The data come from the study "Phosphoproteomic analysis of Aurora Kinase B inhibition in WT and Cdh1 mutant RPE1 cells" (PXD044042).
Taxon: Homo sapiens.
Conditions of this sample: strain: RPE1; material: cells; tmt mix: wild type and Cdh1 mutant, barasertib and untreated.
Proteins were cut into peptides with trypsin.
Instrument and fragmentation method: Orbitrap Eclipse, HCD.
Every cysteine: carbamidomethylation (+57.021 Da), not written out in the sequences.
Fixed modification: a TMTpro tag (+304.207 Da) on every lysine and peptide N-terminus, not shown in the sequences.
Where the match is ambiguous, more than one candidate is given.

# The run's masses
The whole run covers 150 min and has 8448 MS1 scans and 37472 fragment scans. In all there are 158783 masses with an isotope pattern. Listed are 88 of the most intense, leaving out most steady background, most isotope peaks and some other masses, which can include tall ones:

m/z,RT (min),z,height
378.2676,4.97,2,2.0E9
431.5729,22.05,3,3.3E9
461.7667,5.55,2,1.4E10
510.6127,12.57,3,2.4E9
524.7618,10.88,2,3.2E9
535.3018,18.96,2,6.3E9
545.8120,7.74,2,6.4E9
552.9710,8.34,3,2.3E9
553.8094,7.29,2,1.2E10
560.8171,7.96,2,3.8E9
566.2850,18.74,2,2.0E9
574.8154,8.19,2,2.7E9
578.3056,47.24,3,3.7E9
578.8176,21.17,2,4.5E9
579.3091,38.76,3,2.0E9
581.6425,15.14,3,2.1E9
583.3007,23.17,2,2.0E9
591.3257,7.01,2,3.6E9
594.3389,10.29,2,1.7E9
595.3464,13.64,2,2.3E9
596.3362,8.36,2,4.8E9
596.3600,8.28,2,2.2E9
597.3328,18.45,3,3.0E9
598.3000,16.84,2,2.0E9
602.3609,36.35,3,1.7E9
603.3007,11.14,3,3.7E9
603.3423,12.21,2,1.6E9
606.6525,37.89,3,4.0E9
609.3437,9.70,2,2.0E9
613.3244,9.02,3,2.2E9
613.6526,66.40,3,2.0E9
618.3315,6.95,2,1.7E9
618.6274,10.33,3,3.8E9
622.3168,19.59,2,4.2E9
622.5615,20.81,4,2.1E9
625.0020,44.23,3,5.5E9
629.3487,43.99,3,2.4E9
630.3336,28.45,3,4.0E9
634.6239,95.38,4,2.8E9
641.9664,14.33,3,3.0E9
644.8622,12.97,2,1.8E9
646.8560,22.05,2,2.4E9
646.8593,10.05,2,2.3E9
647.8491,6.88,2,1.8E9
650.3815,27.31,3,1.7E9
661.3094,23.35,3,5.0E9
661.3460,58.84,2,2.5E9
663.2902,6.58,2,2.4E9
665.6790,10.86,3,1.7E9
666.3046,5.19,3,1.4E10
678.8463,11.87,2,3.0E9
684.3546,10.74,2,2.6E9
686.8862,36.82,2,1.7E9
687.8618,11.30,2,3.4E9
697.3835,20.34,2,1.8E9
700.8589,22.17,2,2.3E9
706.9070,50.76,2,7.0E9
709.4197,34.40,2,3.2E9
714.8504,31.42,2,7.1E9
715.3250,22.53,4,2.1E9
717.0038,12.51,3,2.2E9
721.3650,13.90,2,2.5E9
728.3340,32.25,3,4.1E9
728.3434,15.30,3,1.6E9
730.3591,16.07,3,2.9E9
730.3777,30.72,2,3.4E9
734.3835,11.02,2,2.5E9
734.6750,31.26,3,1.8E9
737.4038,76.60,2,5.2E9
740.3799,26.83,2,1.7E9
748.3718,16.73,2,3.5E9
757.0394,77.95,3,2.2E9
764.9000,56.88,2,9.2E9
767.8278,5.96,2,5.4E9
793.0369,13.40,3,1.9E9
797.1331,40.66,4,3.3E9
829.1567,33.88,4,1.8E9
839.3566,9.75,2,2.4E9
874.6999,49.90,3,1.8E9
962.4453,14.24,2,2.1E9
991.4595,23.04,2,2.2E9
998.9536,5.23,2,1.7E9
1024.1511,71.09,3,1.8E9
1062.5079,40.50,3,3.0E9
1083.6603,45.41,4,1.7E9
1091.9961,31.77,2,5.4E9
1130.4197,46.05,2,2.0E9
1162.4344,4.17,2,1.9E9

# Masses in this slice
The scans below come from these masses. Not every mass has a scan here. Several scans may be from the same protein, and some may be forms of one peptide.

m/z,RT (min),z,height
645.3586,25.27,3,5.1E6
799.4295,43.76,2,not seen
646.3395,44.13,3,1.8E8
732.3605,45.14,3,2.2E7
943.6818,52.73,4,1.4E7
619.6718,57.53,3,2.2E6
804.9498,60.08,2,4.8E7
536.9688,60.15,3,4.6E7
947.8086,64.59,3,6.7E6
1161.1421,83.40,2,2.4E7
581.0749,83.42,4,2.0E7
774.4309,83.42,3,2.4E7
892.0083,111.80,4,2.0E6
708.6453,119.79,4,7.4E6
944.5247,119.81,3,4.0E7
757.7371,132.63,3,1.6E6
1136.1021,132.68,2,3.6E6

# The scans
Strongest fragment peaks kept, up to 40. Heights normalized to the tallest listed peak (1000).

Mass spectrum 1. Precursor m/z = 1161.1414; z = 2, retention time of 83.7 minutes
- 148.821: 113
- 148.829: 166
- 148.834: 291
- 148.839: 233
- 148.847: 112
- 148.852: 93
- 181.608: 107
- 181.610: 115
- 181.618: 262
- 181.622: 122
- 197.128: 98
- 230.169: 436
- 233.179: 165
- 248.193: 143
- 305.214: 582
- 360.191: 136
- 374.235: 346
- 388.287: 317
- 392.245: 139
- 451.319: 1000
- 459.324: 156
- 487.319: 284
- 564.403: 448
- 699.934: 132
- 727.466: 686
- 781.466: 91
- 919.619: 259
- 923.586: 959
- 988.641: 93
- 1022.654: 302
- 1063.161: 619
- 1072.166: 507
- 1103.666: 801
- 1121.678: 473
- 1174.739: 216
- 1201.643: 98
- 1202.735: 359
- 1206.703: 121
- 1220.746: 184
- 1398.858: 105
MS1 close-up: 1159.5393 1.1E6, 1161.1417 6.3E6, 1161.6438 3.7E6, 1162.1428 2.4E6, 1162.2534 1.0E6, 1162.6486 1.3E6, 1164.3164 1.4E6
Peak annotations: 451.32 y1 | 564.40 y2 | 727.47 y3 | 923.59 y5 | 1022.65 y6 | 1206.70 y8-H3PO4 | 487.32 b2-H3PO4 | 919.62 b3-H3PO4 | 1201.64 b5-H3PO4 | 360.19 internal PVY | 305.21 tag ion
Candidate sequences:
1. S(ph)IKS(ph)DVPVYLK - 99%
Protein: Centrosomal protein of 170 kDa (CEP170, Q5SW79)

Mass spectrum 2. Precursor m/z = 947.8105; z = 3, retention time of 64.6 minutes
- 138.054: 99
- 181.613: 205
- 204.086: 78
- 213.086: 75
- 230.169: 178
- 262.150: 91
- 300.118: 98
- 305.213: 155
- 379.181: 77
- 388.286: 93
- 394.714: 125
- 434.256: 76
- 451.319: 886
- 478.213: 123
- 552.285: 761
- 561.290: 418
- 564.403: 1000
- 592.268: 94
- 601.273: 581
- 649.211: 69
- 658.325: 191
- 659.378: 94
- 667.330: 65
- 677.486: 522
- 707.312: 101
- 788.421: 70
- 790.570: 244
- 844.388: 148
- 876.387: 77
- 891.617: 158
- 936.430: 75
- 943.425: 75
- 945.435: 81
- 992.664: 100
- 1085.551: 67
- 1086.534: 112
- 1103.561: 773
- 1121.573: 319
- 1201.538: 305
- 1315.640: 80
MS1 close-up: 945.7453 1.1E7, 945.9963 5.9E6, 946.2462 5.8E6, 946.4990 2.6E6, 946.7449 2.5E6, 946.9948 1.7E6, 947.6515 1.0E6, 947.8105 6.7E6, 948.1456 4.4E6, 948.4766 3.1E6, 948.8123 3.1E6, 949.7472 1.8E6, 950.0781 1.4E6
Peak annotations: 451.32 y1 | 564.40 y2 | 677.49 y3 | 790.57 y4 | 891.62 y5 | 992.66 y6 | 434.26 b1 | 379.18 b3^2+ | 1201.54 b7 | 601.27 b7^2+ | 707.31 b9^2+ | 659.38 b3-H3PO4 | 788.42 b4-H3PO4 | 394.71 b4-H3PO4^2+ | 478.21 b5-H2O^2+ | 1103.56 b7-H3PO4 | 552.29 b7-H3PO4^2+ | 592.27 b7-H2O^2+ | 1315.64 b9-H3PO4 | 658.33 b9-H3PO4^2+ | 876.39 b13-H3PO4^2+ | 213.09 internal DP | 300.12 internal PDS | 649.21 internal PDSSM(ox)D | 305.21 tag ion
Candidate sequences:
1. ERS(ph)ESLDPDSSM(ox)DTTLILK - 98%
Protein: Centrosomal protein of 170 kDa (CEP170, Q5SW79)

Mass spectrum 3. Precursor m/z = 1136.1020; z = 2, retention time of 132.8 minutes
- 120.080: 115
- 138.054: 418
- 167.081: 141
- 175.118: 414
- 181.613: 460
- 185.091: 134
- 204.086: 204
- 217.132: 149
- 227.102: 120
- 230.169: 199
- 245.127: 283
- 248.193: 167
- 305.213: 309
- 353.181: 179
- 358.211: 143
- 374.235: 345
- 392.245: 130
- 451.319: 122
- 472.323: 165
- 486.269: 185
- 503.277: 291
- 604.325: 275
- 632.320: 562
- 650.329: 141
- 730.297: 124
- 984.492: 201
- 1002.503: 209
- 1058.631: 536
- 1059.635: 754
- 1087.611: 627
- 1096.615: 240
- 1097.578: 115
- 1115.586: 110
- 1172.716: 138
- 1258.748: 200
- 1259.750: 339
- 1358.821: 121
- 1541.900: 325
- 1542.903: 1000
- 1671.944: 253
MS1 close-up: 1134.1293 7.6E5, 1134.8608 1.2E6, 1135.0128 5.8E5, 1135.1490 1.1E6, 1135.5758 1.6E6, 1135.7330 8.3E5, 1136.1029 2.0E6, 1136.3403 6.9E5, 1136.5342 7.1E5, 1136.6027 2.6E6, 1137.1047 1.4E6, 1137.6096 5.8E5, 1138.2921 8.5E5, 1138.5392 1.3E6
Peak annotations: 175.12 y1 | 472.32 y4 | 1058.63 y9 | 1258.75 y11 | 1541.90 y14 | 730.30 b3 | 503.28 b2-H3PO4 | 632.32 b3-H3PO4 | 1002.50 b7-H3PO4 | 1115.59 b8-H3PO4 | 358.21 internal IPF | 486.27 internal PFLQ | 120.08 imm. F | 305.21 tag ion
Candidate sequences:
1. S(ph)EEPSVSIPFLQTALLR - 90%
Protein: Centrosomal protein of 170 kDa (CEP170, Q5SW79)

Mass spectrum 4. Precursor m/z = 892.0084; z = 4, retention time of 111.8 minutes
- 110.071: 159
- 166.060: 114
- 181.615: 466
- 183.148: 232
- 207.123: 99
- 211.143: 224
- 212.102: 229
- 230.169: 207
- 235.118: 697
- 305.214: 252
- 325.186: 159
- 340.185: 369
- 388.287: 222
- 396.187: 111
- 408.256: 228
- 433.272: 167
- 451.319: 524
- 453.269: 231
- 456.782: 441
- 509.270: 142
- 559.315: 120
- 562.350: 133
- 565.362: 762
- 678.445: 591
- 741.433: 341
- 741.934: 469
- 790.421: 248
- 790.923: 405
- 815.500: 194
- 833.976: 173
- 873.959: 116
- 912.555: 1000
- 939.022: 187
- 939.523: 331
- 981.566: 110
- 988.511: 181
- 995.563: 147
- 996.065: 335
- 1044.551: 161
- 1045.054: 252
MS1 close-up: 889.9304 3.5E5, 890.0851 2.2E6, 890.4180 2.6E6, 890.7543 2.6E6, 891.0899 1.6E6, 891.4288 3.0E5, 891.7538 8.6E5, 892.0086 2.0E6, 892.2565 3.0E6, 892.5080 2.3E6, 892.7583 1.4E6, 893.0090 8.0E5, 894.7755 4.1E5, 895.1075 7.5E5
Peak annotations: 451.32 y1 | 565.36 y2 | 678.45 y3 | 815.50 y4 | 408.26 y4^2+ | 912.56 y5 | 456.78 y5^2+ | 433.27 b1 | 790.42 b8^2+ | 1044.55 b13^2+ | 559.32 b3-H3PO4 | 741.43 b8-H3PO4^2+ | 939.02 b12-H3PO4^2+ | 995.56 b13-H3PO4^2+ | 183.15 internal IP-CO | 207.12 internal PH-CO | 211.14 internal IP | 212.10 internal PN | 235.12 internal PH | 325.19 internal PNI | 340.19 internal PIE | 396.19 internal PSPN | 453.27 internal IPIE | 509.27 internal PSPNI | 562.35 internal EK | 110.07 imm. H | 305.21 tag ion | 741.93 b8-H3PO4^2+ iso1 | 790.92 b8^2+ iso1 | 939.52 b12-H3PO4^2+ iso1 | 996.07 b13-H3PO4^2+ iso1 | 1045.05 b13^2+ iso1
Candidate sequences:
1. QGS(ph)FTIEKPSPNIPIELIPHINK - 75%
2. QGSFT(ph)IEKPSPNIPIELIPHINK - 10%
The site of the modification is ambiguous.
Protein: Centrosomal protein of 170 kDa (CEP170, Q5SW79)

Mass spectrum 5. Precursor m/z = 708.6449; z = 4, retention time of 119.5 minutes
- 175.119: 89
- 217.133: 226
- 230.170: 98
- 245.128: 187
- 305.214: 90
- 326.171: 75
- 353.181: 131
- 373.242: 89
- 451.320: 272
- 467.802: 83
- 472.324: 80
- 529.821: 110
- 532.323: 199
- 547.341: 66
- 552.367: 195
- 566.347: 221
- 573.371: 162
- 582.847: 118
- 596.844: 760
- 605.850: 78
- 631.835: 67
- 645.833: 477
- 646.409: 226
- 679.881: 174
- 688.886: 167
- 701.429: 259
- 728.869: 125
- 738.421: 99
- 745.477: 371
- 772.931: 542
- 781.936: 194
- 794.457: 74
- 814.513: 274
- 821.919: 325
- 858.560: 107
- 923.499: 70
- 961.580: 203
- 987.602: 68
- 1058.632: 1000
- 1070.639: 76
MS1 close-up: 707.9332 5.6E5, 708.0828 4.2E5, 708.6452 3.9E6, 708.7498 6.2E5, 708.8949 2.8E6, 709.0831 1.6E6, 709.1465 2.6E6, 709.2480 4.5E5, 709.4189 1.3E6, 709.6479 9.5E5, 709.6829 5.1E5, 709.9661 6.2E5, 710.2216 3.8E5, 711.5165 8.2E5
Relative to scan 3, the neutral mass is about 560.36 Da heavier. Shared peaks include scan 3's y1, y4 and y9.
Peak annotations: 175.12 y1 | 472.32 y4 | 573.37 y5 | 701.43 y6 | 814.51 y7 | 961.58 y8 | 1058.63 y9 | 529.82 y9^2+ | 645.83 b5^2+ | 467.80 b3-H3PO4^2+ | 532.32 b4-H3PO4^2+ | 596.84 b5-H3PO4^2+ | 688.89 b7-H3PO4^2+ | 728.87 b7-H2O^2+ | 738.42 b8-H3PO4^2+ | 781.94 b9-H3PO4^2+ | 821.92 b9-H2O^2+ | 217.13 internal PF-CO | 245.13 internal PF | 305.21 tag ion
Candidate sequences:
1. QKS(ph)EEPSVSIPFLQTALLR - 99%
Protein: Centrosomal protein of 170 kDa (CEP170, Q5SW79)

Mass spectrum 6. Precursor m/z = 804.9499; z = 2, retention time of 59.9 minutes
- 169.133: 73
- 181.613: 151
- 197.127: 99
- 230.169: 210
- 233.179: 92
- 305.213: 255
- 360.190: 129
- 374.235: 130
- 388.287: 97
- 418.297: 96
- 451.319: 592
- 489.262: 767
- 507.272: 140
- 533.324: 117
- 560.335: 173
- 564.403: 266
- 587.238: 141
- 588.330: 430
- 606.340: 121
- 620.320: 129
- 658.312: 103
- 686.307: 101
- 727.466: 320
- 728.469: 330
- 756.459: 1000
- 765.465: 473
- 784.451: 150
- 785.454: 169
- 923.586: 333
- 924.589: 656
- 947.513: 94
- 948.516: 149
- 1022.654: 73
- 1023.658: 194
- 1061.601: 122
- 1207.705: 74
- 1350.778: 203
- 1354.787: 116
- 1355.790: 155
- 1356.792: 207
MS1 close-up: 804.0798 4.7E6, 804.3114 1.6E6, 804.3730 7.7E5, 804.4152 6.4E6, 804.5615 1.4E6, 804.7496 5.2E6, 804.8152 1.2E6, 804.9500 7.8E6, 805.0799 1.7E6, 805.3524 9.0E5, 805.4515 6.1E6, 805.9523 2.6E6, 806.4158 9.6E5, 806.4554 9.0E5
Compared with scan 1, this peptide measures about 712.38 Da lighter. The peaks in common include scan 1's y1, y2, y3, y5 and y6.
Peak annotations: 451.32 y1 | 564.40 y2 | 727.47 y3 | 923.59 y5 | 1022.65 y6 | 587.24 b2 | 686.31 b3 | 560.34 y7-H2O^2+ | 489.26 b2-H3PO4 | 588.33 b3-H3PO4 | 784.45 b5-H3PO4 | 947.51 b6-H3PO4 | 658.31 a3 | 360.19 internal PVY | 305.21 tag ion
Candidate sequences:
1. S(ph)DVPVYLK - 99%
Protein: Centrosomal protein of 170 kDa (CEP170, Q5SW79)

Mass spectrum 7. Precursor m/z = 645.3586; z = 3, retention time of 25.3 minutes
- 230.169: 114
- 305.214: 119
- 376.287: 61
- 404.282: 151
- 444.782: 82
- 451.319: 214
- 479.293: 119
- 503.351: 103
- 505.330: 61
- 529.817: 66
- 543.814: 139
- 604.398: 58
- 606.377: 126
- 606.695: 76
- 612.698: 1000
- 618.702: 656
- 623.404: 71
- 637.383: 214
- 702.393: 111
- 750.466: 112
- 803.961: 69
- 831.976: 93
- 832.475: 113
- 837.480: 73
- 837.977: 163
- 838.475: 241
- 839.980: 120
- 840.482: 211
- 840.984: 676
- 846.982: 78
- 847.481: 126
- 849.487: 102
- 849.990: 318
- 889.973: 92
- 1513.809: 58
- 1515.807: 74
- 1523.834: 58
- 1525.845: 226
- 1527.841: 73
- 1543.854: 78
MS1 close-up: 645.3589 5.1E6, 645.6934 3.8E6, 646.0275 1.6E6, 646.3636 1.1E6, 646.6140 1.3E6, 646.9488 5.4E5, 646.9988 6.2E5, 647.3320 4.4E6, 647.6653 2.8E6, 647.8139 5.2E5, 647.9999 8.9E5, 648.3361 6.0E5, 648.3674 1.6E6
Peak annotations: 451.32 y1 | 637.38 y3 | 750.47 y4 | 404.28 b1 | 503.35 b2 | 604.40 b3 | 444.78 b5^2+ | 479.29 b6-H3PO4^2+ | 543.81 b7-H3PO4^2+ | 376.29 a1 | 612.70 precursor-H3PO4^3+ | 305.21 tag ion
Candidate sequences:
1. VVTQRS(ph)EIGEK - 99%
Protein: Centrosomal protein of 170 kDa (CEP170, Q5SW79)

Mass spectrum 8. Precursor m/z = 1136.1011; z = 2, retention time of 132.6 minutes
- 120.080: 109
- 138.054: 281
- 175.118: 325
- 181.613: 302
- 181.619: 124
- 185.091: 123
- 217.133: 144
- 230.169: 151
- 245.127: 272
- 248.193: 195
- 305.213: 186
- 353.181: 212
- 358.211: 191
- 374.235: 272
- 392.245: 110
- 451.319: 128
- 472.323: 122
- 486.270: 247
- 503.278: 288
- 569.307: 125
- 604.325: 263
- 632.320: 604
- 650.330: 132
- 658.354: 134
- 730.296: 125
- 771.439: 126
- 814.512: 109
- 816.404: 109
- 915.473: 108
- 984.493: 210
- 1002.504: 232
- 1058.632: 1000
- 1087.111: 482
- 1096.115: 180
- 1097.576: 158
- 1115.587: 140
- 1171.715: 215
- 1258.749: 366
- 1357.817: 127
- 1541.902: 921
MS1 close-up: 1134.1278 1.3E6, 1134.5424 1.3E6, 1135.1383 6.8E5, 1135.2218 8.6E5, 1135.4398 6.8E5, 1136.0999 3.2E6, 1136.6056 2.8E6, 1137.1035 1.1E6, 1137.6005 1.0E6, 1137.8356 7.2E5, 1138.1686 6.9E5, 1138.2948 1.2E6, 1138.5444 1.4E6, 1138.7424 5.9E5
Same precursor as scan 3 and at about the same time. Recurring here: that scan's b3, y1, y4, y9, y11 and y14.
Peak annotations: 175.12 y1 | 472.32 y4 | 814.51 y7 | 1058.63 y9 | 1171.72 y10 | 1258.75 y11 | 1357.82 y12 | 1541.90 y14 | 730.30 b3 | 503.28 b2-H3PO4 | 632.32 b3-H3PO4 | 816.40 b5-H3PO4 | 915.47 b6-H3PO4 | 1002.50 b7-H3PO4 | 1115.59 b8-H3PO4 | 1087.11 precursor-H3PO4^2+ | 185.09 internal PS | 217.13 internal PF-CO | 245.13 internal PF | 358.21 internal IPF | 486.27 internal PFLQ | 658.35 internal PFLQTA | 120.08 imm. F | 305.21 tag ion
Candidate sequences:
1. S(ph)EEPSVSIPFLQTALLR - 99%
Protein: Centrosomal protein of 170 kDa (CEP170, Q5SW79)

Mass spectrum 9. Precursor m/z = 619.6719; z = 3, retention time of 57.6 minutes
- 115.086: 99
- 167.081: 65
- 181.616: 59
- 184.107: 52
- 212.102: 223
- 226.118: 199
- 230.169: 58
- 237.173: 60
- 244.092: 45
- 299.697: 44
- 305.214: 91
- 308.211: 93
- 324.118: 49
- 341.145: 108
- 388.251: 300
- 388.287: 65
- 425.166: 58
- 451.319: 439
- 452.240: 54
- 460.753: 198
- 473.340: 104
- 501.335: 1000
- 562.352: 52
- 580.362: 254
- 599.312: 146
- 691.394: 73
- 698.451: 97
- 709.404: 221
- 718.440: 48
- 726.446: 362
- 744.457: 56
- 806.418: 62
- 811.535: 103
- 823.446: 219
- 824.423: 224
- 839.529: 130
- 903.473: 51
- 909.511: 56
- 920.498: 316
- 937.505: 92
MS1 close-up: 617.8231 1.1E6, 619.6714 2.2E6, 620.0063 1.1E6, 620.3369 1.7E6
Peak annotations: 451.32 y1 | 580.36 y2 | 709.40 y3 | 823.45 y4 | 920.50 y5 | 460.75 y5^2+ | 599.31 b2 | 824.42 b4 | 937.51 b5 | 562.35 y2-H2O | 691.39 y3-H2O | 903.47 y5-NH3 | 452.24 y5-NH3^2+ | 501.34 b2-H3PO4 | 726.45 b4-H3PO4 | 806.42 b4-H2O | 839.53 b5-H3PO4 | 909.51 a5 | 184.11 internal PN-CO | 212.10 internal PN | 226.12 internal PQ | 244.09 internal NE | 341.15 internal PNE | 305.21 tag ion
Candidate sequences:
1. T(ph)LPQLPNEEK - 99%
Protein: Centrosomal protein of 170 kDa (CEP170, Q5SW79)

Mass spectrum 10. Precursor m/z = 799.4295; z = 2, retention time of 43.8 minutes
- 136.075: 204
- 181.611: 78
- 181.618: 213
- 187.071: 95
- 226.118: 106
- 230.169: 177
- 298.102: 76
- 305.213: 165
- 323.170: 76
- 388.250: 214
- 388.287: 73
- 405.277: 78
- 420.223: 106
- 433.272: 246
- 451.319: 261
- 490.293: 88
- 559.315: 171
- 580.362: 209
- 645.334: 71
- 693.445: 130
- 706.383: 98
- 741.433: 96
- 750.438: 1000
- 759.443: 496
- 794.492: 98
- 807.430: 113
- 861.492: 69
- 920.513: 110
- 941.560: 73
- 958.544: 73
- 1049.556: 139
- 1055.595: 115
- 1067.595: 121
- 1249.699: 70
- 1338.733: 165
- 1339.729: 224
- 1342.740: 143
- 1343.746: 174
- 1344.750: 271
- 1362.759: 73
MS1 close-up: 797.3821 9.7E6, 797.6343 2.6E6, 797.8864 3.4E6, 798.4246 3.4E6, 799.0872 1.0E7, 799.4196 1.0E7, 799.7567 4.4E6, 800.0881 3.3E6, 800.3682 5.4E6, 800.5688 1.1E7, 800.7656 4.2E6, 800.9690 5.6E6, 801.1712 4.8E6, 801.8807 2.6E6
Peak annotations: 451.32 y1 | 580.36 y2 | 693.45 y3 | 794.49 y4 | 941.56 y5 | 433.27 b1 | 490.29 b2 | 1067.60 y7-H3PO4 | 559.32 b3-H3PO4 | 706.38 b4-H3PO4 | 807.43 b5-H3PO4 | 920.51 b6-H3PO4 | 1049.56 b7-H3PO4 | 405.28 a1 | 750.44 precursor-H3PO4^2+ | 305.21 tag ion
Candidate sequences:
1. QGS(ph)FTIEK - 99%
Protein: Centrosomal protein of 170 kDa (CEP170, Q5SW79)

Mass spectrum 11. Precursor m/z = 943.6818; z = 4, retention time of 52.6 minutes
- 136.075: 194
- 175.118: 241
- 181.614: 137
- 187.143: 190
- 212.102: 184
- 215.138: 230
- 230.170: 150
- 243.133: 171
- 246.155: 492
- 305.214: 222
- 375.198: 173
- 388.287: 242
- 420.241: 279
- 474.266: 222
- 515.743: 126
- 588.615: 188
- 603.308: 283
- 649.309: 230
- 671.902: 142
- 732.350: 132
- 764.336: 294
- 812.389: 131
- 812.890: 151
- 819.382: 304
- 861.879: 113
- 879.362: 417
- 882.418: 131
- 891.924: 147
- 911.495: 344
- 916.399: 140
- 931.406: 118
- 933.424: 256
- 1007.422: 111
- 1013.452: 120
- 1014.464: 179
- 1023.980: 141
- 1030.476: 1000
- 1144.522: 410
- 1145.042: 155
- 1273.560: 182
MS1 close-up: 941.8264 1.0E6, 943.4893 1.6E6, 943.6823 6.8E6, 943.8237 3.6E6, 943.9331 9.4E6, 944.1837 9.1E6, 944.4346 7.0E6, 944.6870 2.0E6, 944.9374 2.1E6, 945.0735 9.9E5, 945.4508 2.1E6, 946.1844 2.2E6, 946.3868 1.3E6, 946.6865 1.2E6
Peak annotations: 175.12 y1 | 246.16 y2 | 375.20 y3 | 474.27 y4 | 603.31 y5 | 732.35 y6 | 819.38 y7 | 933.42 y8 | 1030.48 y9 | 515.74 y9^2+ | 1144.52 y10 | 1273.56 y11 | 420.24 b1 | 649.31 b3 | 764.34 b4 | 879.36 b5 | 1007.42 b6 | 916.40 y8-NH3 | 1013.45 y9-NH3 | 812.39 b9-H3PO4^2+ | 931.41 b11-H2O^2+ | 187.14 internal TI-CO | 212.10 internal NP | 215.14 internal TI | 243.13 internal IE | 136.08 imm. Y | 305.21 tag ion | 812.89 b9-H3PO4^2+ iso1
Candidate sequences:
1. DNDDDQS(ph)DKGTYTIELENPNSEEVEAR - 65%
2. DNDDDQSDKGT(ph)YTIELENPNSEEVEAR - 15%
3. DNDDDQSDKGTYT(ph)IELENPNSEEVEAR - 15%
The site of the modification is ambiguous.
Protein: Centrosomal protein of 170 kDa (CEP170, Q5SW79)

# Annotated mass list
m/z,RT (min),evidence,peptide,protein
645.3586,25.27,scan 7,VVTQRS(ph)EIGEK,CEP170
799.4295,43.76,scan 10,QGS(ph)FTIEK,CEP170
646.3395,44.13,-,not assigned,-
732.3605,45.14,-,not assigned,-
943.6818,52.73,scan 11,DNDDDQS(ph)DKGTYTIELENPNSEEVEAR (site uncertain),CEP170
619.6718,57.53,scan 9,T(ph)LPQLPNEEK,CEP170
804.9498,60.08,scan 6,S(ph)DVPVYLK,CEP170
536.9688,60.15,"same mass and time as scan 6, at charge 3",S(ph)DVPVYLK,CEP170
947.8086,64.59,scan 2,ERS(ph)ESLDPDSSM(ox)DTTLILK,CEP170
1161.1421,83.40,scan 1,S(ph)IKS(ph)DVPVYLK,CEP170
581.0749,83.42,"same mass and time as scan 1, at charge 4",S(ph)IKS(ph)DVPVYLK,CEP170
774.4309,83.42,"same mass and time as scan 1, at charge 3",S(ph)IKS(ph)DVPVYLK,CEP170
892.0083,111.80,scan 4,QGS(ph)FTIEKPSPNIPIELIPHINK (site uncertain),CEP170
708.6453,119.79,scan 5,QKS(ph)EEPSVSIPFLQTALLR,CEP170
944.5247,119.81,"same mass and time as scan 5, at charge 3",QKS(ph)EEPSVSIPFLQTALLR,CEP170
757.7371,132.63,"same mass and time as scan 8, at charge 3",S(ph)EEPSVSIPFLQTALLR,CEP170
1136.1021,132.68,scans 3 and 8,S(ph)EEPSVSIPFLQTALLR,CEP170

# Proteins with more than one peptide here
- Scans 1, 2, 3, 4, 5, 6, 7, 8, 9, 10 and 11: 10 peptides of Centrosomal protein of 170 kDa (CEP170, Q5SW79). These scans cover residues 356-366, 444-462, 491-517, 644-653, 662-672, 836-858 and 877-895 of its 1584 residues.